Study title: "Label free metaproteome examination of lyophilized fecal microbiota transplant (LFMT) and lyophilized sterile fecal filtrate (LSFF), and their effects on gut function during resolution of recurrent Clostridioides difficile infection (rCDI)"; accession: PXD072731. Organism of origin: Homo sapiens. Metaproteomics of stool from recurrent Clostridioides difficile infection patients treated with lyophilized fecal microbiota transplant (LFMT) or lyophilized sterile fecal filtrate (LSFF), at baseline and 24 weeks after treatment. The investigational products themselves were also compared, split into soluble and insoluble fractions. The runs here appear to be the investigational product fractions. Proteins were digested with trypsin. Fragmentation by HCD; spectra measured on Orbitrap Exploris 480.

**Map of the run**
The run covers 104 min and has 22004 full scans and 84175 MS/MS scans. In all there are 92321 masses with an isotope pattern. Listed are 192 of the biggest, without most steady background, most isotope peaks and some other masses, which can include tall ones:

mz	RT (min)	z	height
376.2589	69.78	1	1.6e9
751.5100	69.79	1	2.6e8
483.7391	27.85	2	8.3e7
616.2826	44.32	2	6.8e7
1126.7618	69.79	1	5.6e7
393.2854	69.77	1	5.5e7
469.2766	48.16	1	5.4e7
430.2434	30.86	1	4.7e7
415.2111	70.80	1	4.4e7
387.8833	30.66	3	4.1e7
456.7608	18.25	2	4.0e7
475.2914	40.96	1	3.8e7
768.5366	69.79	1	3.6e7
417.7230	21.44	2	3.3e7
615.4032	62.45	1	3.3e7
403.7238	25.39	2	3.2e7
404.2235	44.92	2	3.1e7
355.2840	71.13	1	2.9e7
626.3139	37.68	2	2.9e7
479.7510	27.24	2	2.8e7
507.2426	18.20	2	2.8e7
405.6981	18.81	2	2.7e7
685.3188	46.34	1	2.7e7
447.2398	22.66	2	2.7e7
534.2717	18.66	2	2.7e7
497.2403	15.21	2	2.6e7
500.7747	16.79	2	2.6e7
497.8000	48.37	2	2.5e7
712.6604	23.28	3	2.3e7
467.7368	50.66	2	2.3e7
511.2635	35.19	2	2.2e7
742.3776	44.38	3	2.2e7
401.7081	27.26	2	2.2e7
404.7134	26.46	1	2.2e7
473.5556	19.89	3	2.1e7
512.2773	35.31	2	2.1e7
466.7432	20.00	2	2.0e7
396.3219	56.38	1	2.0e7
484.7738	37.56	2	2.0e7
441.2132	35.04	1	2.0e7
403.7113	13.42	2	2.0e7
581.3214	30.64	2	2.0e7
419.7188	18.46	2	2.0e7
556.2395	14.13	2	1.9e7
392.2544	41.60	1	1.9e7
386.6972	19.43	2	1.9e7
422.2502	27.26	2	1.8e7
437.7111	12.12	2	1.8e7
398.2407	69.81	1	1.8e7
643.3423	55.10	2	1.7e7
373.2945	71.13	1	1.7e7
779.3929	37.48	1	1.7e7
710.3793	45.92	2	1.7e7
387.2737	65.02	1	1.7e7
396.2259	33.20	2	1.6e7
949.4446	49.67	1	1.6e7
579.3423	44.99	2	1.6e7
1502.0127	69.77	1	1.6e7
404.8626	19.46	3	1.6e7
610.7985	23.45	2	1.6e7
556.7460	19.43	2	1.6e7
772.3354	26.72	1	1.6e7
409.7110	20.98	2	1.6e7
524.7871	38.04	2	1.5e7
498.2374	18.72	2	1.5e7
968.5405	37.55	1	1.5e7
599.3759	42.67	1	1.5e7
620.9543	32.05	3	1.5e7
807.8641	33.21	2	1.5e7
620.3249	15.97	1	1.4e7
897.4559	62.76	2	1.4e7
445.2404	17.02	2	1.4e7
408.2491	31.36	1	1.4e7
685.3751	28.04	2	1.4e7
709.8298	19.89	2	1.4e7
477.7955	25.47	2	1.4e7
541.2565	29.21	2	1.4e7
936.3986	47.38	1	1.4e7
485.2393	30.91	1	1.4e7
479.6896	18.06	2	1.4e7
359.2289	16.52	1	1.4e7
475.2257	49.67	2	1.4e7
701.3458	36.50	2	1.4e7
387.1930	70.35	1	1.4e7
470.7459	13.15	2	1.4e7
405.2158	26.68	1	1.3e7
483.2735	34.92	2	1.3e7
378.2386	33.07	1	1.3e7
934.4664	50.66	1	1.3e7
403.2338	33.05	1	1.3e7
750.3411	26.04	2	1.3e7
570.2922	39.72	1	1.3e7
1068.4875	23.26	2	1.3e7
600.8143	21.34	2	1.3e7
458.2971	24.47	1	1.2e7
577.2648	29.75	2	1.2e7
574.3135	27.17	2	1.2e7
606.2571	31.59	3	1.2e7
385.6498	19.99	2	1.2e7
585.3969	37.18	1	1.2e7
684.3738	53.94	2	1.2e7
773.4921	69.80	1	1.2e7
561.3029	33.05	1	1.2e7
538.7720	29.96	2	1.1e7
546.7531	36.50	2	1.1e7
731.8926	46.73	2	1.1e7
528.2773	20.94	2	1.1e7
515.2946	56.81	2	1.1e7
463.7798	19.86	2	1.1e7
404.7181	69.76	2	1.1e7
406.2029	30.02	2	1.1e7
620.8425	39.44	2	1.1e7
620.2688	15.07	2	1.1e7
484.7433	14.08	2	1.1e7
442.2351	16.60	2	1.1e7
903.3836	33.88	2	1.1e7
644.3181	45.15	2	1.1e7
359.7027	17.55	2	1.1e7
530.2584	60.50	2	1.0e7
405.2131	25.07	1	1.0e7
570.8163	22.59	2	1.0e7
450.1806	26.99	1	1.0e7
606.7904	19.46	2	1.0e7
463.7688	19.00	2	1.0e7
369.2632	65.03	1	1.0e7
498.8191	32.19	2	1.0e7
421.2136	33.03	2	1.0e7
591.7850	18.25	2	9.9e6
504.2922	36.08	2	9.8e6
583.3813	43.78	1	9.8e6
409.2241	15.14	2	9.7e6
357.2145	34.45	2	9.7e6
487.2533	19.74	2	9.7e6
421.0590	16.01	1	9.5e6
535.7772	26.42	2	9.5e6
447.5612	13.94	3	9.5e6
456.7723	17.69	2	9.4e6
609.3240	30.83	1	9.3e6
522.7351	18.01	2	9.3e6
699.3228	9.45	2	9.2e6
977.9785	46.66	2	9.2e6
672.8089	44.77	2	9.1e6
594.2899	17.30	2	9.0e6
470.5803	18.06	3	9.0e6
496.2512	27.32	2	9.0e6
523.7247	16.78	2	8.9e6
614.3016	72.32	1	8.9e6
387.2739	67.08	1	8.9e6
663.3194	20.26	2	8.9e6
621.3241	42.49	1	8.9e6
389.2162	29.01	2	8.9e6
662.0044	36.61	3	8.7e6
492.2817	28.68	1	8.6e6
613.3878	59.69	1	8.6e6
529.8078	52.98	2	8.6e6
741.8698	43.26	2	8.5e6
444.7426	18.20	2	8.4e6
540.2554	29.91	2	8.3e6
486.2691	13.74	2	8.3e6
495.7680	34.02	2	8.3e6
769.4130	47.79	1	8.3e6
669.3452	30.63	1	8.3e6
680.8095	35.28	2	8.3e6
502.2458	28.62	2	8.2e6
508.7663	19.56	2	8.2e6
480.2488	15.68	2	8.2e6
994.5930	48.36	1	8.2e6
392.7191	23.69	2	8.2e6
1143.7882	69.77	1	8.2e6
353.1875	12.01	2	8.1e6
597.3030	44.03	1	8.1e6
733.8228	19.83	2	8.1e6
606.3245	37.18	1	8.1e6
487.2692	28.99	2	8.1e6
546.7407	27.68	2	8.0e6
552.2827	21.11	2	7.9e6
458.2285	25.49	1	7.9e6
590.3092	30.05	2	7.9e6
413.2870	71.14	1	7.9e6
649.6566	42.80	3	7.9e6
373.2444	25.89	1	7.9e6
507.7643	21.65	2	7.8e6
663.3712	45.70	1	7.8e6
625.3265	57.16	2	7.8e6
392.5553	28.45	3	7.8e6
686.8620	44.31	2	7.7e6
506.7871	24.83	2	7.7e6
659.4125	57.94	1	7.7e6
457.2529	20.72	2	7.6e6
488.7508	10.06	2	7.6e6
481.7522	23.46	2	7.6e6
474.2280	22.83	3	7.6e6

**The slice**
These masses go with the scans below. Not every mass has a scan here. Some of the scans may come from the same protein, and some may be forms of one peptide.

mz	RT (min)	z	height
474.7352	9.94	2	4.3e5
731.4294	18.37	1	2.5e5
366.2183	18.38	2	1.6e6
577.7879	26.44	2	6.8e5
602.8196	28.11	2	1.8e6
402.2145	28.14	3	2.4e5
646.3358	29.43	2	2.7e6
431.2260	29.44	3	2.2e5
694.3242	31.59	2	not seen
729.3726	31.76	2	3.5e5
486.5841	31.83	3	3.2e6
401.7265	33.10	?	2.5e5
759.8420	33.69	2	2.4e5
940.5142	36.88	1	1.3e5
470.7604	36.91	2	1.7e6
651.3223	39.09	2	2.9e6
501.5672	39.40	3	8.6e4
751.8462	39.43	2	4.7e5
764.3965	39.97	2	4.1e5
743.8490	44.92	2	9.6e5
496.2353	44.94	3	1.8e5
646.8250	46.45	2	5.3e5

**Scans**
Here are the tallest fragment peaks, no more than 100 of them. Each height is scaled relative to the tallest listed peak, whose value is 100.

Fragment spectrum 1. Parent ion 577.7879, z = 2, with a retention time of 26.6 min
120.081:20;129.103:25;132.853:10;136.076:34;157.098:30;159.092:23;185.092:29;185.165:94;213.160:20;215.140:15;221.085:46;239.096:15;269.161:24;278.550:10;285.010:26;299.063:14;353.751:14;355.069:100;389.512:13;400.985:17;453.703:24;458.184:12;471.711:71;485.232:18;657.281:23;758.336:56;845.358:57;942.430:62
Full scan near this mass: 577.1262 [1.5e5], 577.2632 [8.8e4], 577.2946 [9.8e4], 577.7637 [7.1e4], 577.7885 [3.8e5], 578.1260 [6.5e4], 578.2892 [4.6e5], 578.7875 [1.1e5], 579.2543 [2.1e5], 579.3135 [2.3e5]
Proposed peptide: VIPSTGDSEHL
Probability: 0.99
Alternative assignments: none close
Protein: Cadherin-related family member 2 (CDHR2, Q9BYE9)
Annotation: y2 +HL 269.161 | y4 +SE 485.232 | y6 +GD 657.281 | y7 +T 758.336 | y8 +S 845.358 | y9 +P 942.430 | y9^2 471.711 | b2 +VI 213.160 | a2 185.165 | int. PS-28 157.098 | int. PS 185.092

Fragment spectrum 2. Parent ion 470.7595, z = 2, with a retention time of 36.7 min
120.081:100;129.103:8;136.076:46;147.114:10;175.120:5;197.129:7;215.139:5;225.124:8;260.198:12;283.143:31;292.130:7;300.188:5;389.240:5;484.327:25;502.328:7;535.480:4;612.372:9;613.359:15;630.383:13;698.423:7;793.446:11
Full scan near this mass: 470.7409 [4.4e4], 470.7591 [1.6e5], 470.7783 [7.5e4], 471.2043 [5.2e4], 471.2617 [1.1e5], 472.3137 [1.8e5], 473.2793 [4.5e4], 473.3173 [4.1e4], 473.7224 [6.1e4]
Proposed peptide: FYQLELK
Probability: 0.99
Alternative assignments: none close
Protein: Cadherin-related family member 2 (CDHR2, Q9BYE9)
Annotation: y1 +K 147.114 | y2 +L 260.198 | y3 +E 389.240 | y4 +L 502.328 | y5 +Q 630.383 | y6 +Y 793.446 | y1-18 129.103 | y5-18 612.372 | y5-17 613.359 | a2 283.143 | int. YQ 292.130 | F immonium 120.081 | Y immonium 136.076

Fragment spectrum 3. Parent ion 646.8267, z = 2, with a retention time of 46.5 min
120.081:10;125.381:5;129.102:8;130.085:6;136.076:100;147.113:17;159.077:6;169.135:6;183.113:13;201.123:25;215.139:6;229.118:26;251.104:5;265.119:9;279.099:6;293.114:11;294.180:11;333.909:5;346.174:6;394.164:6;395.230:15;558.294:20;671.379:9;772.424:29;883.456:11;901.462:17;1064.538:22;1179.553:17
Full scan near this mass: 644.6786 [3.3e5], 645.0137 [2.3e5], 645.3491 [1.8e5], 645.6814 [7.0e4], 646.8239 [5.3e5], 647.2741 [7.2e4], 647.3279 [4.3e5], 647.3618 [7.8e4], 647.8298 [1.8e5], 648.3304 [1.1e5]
Proposed peptide: LDYETLYTFK
Probability: 0.99
Alternative assignments: none close
Protein: Cadherin-related family member 2 (CDHR2, Q9BYE9)
Annotation: y1 +K 147.113 | y2 +F 294.180 | y3 +T 395.230 | y4 +Y 558.294 | y5 +L 671.379 | y6 +T 772.424 | y7 +E 901.462 | y8 +Y 1064.538 | y9 +D 1179.553 | b2 +LD 229.118 | y1-18 129.102 | y1-17 130.085 | y7-18 883.456 | a2 201.123 | int. TL 215.139 | int. DY-28 251.104 | int. YT 265.119 | int. DY 279.099 | int. YE 293.114 | int. YET 394.164 | F immonium 120.081 | Y immonium 136.076

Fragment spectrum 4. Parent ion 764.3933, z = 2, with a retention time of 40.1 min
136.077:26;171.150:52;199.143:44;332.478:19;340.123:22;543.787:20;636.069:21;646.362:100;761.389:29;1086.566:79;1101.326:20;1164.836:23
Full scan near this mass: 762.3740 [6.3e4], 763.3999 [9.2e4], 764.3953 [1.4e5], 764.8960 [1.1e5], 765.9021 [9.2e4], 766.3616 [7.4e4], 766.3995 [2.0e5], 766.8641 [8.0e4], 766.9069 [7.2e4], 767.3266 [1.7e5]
Proposed peptide: VVDQPDLDPQFVR
Probability: 0.90
Alternative assignments: none close
Protein: Cadherin-related family member 2 (CDHR2, Q9BYE9)
Annotation: y5 646.362 | y6 +D 761.389 | y9 +PDL 1086.566 | y9^2 543.787 | b2 +VV 199.143 | a2 171.150

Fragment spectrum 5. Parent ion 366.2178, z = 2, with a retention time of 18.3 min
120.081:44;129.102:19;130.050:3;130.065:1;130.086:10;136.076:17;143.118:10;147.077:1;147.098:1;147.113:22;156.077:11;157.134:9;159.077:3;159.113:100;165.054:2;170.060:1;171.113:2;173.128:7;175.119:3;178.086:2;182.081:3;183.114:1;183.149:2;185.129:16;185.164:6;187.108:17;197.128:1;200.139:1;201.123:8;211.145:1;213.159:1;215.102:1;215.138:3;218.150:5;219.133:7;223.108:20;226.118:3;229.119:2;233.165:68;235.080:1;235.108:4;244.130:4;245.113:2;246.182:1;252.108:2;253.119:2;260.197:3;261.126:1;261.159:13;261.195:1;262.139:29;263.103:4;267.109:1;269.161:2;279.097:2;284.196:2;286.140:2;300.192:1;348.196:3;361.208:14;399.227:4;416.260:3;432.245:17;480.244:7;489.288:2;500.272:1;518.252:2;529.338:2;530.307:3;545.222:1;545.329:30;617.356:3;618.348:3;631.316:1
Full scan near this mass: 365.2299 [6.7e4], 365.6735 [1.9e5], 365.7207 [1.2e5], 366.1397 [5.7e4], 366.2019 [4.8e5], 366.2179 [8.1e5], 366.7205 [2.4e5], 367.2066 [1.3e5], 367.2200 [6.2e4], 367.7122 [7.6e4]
Proposed peptide: SVLAVDK
Probability: 0.98
Alternative assignments: none close
Protein: Cadherin-related family member 2 (CDHR2, Q9BYE9)
Annotation: y1 +K 147.113 | y2 +D 262.139 | y3 +V 361.208 | y4 +A 432.245 | y5 +L 545.329 | b2 +SV 187.108 | b3 +L 300.192 | y1-18 129.102 | y1-17 130.086 | y2-18 244.130 | y2-17 245.113 | a2 159.113 | int. AV-28 143.118 | int. LA-28 157.134 | int. AV 171.113 | int. LA 185.129 | int. VL-28 185.164 | int. VL 213.159 | int. VD 215.102 | int. VLA 284.196 | int. AVD 286.140 | int. LAVD 399.227

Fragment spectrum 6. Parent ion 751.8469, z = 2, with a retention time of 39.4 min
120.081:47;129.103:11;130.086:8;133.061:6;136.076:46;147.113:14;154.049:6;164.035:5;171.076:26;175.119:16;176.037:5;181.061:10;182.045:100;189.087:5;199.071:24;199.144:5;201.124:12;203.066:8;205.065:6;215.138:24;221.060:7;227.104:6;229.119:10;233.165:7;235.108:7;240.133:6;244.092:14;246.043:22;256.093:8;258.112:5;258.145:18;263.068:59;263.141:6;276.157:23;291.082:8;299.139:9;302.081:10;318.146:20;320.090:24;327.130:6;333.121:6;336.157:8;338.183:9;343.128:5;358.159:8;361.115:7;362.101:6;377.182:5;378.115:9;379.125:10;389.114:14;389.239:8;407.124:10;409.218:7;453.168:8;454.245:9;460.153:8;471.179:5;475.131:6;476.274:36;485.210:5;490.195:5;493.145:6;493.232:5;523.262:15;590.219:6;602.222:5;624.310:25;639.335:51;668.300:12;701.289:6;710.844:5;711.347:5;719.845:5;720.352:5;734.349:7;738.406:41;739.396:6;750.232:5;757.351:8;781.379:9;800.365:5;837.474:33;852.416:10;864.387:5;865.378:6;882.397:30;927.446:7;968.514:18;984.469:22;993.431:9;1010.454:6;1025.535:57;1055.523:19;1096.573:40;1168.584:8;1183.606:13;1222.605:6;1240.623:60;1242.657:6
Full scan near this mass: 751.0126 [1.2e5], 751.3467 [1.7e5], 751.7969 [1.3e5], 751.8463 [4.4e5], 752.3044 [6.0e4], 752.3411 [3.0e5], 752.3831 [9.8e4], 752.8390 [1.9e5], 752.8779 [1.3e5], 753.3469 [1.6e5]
Proposed peptide: DM[Oxidation]GSAGMVVYSIEK
Probability: 0.99
Alternative assignments: none close
Protein: Cadherin-related family member 2 (CDHR2, Q9BYE9)
Annotation: y1 +K 147.113 | y2 +E 276.157 | y3 +I 389.239 | y4 +S 476.274 | y5 +Y 639.335 | y6 +V 738.406 | y7 +V 837.474 | y8 +M 968.514 | y9 +G 1025.535 | y10 +A 1096.573 | y11 +S 1183.606 | y12 +G 1240.623 | b2 +DM[Oxidation] 263.068 | b3 +G 320.090 | b4 +S 407.124 | y1-18 129.103 | y1-17 130.086 | y2-18 258.145 | y12-18 1222.605 | b2-64 199.071 | b3-64 256.093 | b3-18 302.081 | b4-64 343.128 | b4-18 389.114 | b5-18 460.153 | b7-64 602.222 | b8-64 701.289 | b9-64 800.365 | precursor-64^2 719.845 | int. VV 199.144 | int. SI 201.124 | int. M[Oxidation]G 205.065 | int. VY 263.141 | int. YSIE 493.232 | Y immonium 136.076 | precursor-64^2 isotope 720.352

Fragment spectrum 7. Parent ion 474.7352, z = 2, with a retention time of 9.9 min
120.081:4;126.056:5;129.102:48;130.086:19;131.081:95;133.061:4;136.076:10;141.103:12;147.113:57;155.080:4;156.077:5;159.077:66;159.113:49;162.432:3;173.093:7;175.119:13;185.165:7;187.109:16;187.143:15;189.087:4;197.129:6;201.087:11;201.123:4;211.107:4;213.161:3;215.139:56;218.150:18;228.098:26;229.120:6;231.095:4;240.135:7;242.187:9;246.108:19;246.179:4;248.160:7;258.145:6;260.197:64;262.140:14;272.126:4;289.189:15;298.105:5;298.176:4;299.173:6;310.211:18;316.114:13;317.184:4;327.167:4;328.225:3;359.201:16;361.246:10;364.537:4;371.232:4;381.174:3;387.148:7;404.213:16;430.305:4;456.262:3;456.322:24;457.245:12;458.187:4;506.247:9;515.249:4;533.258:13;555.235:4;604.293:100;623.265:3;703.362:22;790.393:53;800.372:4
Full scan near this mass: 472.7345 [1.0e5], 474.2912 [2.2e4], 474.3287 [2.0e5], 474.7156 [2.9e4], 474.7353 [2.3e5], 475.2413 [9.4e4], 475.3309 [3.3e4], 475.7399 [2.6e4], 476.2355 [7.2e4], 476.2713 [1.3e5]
Proposed peptide: SASVAEDAAK
Probability: 0.99
Alternative assignments: none close
Protein: Cadherin-related family member 2 (CDHR2, Q9BYE9)
Annotation: y1 +K 147.113 | y2 +A 218.150 | y3 +A 289.189 | y4 +D 404.213 | y5 +E 533.258 | y6 +A 604.293 | y7 +V 703.362 | y8 +S 790.393 | b2 +SA 159.077 | b3 +S 246.108 | y1-18 129.102 | y1-17 130.086 | y2-17 201.123 | y5-18 515.249 | b3-18 228.098 | b4-18 327.167 | a2 131.081 | int. SV-28 159.113 | int. AE-28 173.093 | int. SV 187.109 | int. AE 201.087 | int. ASV-18 240.135 | int. ASV 258.145 | int. AED-18 298.105 | int. AED 316.114 | int. AEDA 387.148

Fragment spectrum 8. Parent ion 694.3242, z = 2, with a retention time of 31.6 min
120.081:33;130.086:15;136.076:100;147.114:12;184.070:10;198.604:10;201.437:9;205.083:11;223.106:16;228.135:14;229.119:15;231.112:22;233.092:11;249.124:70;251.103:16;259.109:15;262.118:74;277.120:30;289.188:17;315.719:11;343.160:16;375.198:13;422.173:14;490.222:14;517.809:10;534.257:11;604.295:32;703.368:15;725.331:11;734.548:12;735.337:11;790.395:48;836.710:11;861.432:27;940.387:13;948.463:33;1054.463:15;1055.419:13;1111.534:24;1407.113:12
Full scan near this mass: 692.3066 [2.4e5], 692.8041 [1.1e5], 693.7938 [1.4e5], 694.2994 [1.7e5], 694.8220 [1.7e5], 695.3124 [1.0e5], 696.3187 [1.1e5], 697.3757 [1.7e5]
Relative to scan 7, the neutral mass is about 439.18 Da heavier. Recurring here: that scan's y1, y3, y6, y7 and y8.
Proposed peptide: EFYSASVAEDAAK
Probability: 0.99
Alternative assignments: none close
Protein: Cadherin-related family member 2 (CDHR2, Q9BYE9)
Annotation: y1 +K 147.114 | y3 +AA 289.188 | y6 +AED 604.295 | y7 +V 703.368 | y8 +S 790.395 | y9 +A 861.432 | y10 +S 948.463 | y11 +Y 1111.534 | b2 +EF 277.120 | y1-17 130.086 | b2-18 259.109 | b3-18 422.173 | a2 249.124 | int. YS-18 233.092 | int. YS 251.103 | F immonium 120.081 | Y immonium 136.076

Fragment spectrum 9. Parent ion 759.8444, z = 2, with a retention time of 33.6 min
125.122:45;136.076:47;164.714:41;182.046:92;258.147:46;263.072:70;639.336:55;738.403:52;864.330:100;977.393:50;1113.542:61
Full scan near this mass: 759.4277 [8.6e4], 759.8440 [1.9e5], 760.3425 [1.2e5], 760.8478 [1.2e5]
Compared with scan 6, the neutral mass is about 15.99 Da heavier. Shared peaks include that scan's b2, y5 and y6.
Proposed peptide: DM[Oxidation]GSAGM[Oxidation]VVYSIEK
Probability: 0.60
Alternative assignments: none close
Protein: Cadherin-related family member 2 (CDHR2, Q9BYE9), if the peptide is right
Annotation: y5 639.336 | y6 +V 738.403 | b2 +DM[Oxidation] 263.072 | y2-18 258.147 | Y immonium 136.076

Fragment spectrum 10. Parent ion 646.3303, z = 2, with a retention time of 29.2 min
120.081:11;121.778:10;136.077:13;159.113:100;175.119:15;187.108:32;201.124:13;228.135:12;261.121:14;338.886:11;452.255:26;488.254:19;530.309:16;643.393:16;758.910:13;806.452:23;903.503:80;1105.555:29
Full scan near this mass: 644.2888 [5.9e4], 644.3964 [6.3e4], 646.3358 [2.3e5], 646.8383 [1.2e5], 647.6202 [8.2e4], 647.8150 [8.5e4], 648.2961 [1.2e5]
Proposed peptide: SVSDPYIQVQR
Probability: 0.90
Alternative assignments: none close
Protein: Cadherin-related family member 2 (CDHR2, Q9BYE9)
Annotation: y1 +R 175.119 | y4 +QVQ 530.309 | y5 +I 643.393 | y6 +Y 806.452 | y7 +P 903.503 | y7^2 452.255 | y9 +SD 1105.555 | b2 +SV 187.108 | a2 159.113 | int. QV 228.135 | int. PY 261.121 | Y immonium 136.077

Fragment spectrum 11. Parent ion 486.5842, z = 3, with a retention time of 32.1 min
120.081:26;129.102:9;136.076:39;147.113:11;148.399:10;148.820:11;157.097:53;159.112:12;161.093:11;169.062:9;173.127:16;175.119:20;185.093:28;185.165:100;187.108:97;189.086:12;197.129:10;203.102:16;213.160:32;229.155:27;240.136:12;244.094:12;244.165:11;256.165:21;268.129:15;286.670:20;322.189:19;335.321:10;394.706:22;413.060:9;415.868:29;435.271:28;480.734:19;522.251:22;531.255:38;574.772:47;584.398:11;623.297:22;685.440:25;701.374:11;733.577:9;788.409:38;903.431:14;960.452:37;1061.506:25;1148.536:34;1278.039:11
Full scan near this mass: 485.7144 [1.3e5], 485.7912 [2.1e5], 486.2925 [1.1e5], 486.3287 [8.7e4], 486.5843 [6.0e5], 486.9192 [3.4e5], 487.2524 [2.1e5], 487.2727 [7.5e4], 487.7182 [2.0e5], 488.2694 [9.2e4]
Relative to scan 1, the neutral mass is about 303.17 Da heavier. Shared peaks include scan 1's b2. Shifted by that mass, divided by the ion's charge: scan 1's y4 to 788.409 (y6 here), y6 to 960.452 (y8 here), y7 to 1061.506 (y9 here), y8 to 1148.536 (y10 here), y9^2 to 623.297 (y11^2 here).
Proposed peptide: VIPSTGDSEHLFR
Probability: 0.99
Alternative assignments: none close
Protein: Cadherin-related family member 2 (CDHR2, Q9BYE9)
Annotation: y1 +R 175.119 | y2 +F 322.189 | y3 +L 435.271 | y4^2 +H 286.670 | y5 +E 701.374 | y6 +S 788.409 | y6^2 394.706 | y7 +D 903.431 | y8 +G 960.452 | y8^2 480.734 | y9 +T 1061.506 | y9^2 531.255 | y10 +S 1148.536 | y10^2 574.772 | y11^2 +P 623.297 | y11^3 415.868 | b2 +VI 213.160 | y9-18^2 522.251 | a2 185.165 | int. PS-28 157.097 | int. ST-28 161.093 | int. PS 185.093 | int. ST 189.086 | F immonium 120.081

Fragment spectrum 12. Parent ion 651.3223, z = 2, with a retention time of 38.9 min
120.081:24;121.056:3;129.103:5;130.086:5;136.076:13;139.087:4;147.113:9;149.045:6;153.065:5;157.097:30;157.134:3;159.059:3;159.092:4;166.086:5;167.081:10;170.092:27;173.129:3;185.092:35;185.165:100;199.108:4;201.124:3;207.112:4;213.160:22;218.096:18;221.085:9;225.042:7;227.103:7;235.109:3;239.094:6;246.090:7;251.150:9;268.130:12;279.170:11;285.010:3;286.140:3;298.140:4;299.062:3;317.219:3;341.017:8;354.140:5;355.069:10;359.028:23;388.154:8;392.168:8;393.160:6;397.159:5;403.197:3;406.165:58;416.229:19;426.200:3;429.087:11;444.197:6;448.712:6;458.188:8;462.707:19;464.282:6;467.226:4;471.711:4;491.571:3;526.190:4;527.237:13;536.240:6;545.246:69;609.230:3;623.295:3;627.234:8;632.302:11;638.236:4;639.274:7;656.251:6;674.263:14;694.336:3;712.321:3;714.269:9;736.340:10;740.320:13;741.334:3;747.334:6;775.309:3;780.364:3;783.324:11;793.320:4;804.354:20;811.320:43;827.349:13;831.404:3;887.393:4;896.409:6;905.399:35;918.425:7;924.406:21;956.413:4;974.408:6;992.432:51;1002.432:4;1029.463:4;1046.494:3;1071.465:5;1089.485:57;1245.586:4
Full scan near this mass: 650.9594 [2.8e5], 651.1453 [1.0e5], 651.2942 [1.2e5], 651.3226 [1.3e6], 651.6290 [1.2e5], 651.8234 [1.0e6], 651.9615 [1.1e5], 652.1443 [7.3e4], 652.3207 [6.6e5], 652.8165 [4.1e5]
Compared with scan 1, the neutral mass is about 147.07 Da heavier. Recurring here: scan 1's b2. Shifted by that mass: that scan's y2 to 416.229 (y3 here), y4 to 632.302 (y5 here), y6 to 804.354 (y7 here), y7 to 905.399 (y8 here), y8 to 992.432 (y9 here).
Proposed peptide: VIPSTGDSEHLF
Probability: 0.99
Alternative assignments: none close
Protein: Cadherin-related family member 2 (CDHR2, Q9BYE9)
Annotation: y1 +F 166.086 | y2 +L 279.170 | y3 +H 416.229 | y5 +SE 632.302 | y6 +D 747.334 | y7 +G 804.354 | y8 +T 905.399 | y9 +S 992.432 | y10 +P 1089.485 | y10^2 545.246 | b2 +VI 213.160 | y8-18 887.393 | y8-18^2 444.197 | y10-18 1071.465 | y10-18^2 536.240 | a2 185.165 | int. PST-18 268.130 | int. PST 286.140 | int. SEH 354.140 | int. PSTGD 458.188 | int. SEHL 467.226 | F immonium 120.081

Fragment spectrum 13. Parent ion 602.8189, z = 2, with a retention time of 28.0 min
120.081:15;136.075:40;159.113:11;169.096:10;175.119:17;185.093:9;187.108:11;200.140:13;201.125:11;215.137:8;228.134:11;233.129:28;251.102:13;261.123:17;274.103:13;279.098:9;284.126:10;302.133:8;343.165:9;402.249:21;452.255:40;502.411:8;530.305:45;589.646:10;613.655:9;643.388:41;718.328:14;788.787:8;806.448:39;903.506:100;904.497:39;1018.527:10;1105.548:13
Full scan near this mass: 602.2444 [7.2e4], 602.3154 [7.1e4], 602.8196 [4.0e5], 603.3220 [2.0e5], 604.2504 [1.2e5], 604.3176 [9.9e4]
Compared with scan 10, this peptide measures about 87.02 Da lighter. Shared peaks include that scan's y1, y4, y5, y6, y7, y7^2 and y9.
Proposed peptide: VSDPYIQVQR
Probability: 0.99
Alternative assignments: none close
Protein: Cadherin-related family member 2 (CDHR2, Q9BYE9)
Annotation: y1 +R 175.119 | y3 +VQ 402.249 | y4 +Q 530.305 | y5 +I 643.388 | y6 +Y 806.448 | y7 +P 903.506 | y7^2 452.255 | y8 +D 1018.527 | y9 +S 1105.548 | b2 +VS 187.108 | b3 +D 302.133 | b2-18 169.096 | b3-18 284.126 | a2 159.113 | int. QV-28 200.140 | int. QV 228.134 | int. PY-28 233.129 | int. PY 261.123 | Y immonium 136.075

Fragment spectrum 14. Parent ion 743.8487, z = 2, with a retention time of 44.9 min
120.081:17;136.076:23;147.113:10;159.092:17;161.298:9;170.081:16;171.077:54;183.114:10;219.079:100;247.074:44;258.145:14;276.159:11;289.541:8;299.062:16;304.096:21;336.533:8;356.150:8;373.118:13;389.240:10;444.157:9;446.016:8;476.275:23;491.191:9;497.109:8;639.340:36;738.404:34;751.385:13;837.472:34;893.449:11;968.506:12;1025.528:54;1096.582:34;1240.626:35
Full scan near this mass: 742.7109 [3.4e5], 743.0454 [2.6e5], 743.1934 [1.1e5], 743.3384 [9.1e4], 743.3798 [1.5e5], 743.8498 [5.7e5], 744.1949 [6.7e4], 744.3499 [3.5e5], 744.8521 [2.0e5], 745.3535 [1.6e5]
Against scan 6, the neutral mass is about 16.00 Da lighter. Shared peaks include scan 6's y4, y5, y6, y7, y8, y9, y10 and y12. Shifted by that mass: scan 6's b2 to 247.074, b3 to 304.096.
Proposed peptide: DMGSAGMVVYSIEK
Probability: 0.99
Alternative assignments: none close
Protein: Cadherin-related family member 2 (CDHR2, Q9BYE9)
Annotation: y1 +K 147.113 | y2 +E 276.159 | y3 +I 389.240 | y4 +S 476.275 | y5 +Y 639.340 | y6 +V 738.404 | y7 +V 837.472 | y8 +M 968.506 | y9 +G 1025.528 | y10 +A 1096.582 | y12 +GS 1240.626 | b2 +DM 247.074 | b3 +G 304.096 | y2-18 258.145 | b4-18 373.118 | b5-18 444.157 | a2 219.079 | Y immonium 136.076

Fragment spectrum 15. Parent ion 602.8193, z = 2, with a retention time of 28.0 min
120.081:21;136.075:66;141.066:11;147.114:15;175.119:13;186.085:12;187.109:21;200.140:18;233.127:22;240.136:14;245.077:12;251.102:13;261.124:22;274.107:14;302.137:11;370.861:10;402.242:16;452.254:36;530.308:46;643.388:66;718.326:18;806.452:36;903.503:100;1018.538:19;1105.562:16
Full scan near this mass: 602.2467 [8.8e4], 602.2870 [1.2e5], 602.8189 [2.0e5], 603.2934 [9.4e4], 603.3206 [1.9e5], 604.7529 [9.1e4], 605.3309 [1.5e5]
The same precursor as scan 13 and at about the same time. Recurring here: scan 13's y3, y4, y5, y6, y7, y7^2, y8 and y9.
Proposed peptide: VSDPYIQVQR
Probability: 0.99
Alternative assignments: none close
Protein: Cadherin-related family member 2 (CDHR2, Q9BYE9)
Annotation: y1 +R 175.119 | y3 +VQ 402.242 | y4 +Q 530.308 | y5 +I 643.388 | y6 +Y 806.452 | y7 +P 903.503 | y7^2 452.254 | y8 +D 1018.538 | y9 +S 1105.562 | b2 +VS 187.109 | b3 +D 302.137 | int. PY-28 233.127 | int. PY 261.124 | Y immonium 136.075

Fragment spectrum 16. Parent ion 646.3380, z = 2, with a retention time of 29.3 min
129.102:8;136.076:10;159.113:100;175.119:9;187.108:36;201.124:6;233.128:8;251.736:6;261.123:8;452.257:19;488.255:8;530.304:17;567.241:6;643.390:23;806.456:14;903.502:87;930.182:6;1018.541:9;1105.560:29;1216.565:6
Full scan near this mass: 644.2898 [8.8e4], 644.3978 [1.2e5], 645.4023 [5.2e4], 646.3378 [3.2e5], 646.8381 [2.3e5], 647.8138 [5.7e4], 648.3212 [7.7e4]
Same precursor as scan 10 and at about the same time. Shared peaks include scan 10's b2, y1, y4, y5, y6, y7, y7^2 and y9.
Proposed peptide: SVSDPYIQVQR
Probability: 0.99
Alternative assignments: none close
Protein: Cadherin-related family member 2 (CDHR2, Q9BYE9)
Annotation: y1 +R 175.119 | y4 +QVQ 530.304 | y5 +I 643.390 | y6 +Y 806.456 | y7 +P 903.502 | y7^2 452.257 | y8 +D 1018.541 | y9 +S 1105.560 | b2 +SV 187.108 | a2 159.113 | int. PY-28 233.128 | int. PY 261.123 | Y immonium 136.076

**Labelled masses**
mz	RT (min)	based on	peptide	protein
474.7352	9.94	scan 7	SASVAEDAAK	CDHR2
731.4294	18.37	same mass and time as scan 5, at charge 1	SVLAVDK	CDHR2
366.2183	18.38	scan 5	SVLAVDK	CDHR2
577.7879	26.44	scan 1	VIPSTGDSEHL	CDHR2
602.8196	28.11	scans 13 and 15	VSDPYIQVQR	CDHR2
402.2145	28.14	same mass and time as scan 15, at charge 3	VSDPYIQVQR	CDHR2
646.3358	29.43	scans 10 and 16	SVSDPYIQVQR	CDHR2
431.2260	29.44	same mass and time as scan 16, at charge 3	SVSDPYIQVQR	CDHR2
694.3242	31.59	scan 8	EFYSASVAEDAAK	CDHR2
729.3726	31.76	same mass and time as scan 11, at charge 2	VIPSTGDSEHLFR	CDHR2
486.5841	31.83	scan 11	VIPSTGDSEHLFR	CDHR2
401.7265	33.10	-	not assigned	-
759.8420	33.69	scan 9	DM[Oxidation]GSAGM[Oxidation]VVYSIEK (uncertain)	CDHR2, if the peptide is right
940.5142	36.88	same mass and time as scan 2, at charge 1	FYQLELK	CDHR2
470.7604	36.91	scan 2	FYQLELK	CDHR2
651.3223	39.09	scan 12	VIPSTGDSEHLF	CDHR2
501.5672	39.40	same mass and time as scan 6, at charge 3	DM[Oxidation]GSAGMVVYSIEK	CDHR2
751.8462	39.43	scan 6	DM[Oxidation]GSAGMVVYSIEK	CDHR2
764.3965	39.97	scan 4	VVDQPDLDPQFVR	CDHR2
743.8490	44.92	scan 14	DMGSAGMVVYSIEK	CDHR2
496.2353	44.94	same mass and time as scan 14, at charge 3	DMGSAGMVVYSIEK	CDHR2
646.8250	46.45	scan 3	LDYETLYTFK	CDHR2

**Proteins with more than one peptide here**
- Scans 1, 2, 3, 4, 5, 6, 7, 8, 10, 11, 12, 13, 14, 15 and 16: 12 peptides of Cadherin-related family member 2 (CDHR2, Q9BYE9). These scans cover residues 85-94, 98-108, 145-178, 199-205 and 231-256 of its 1310 residues. Scan 9 may belong here too.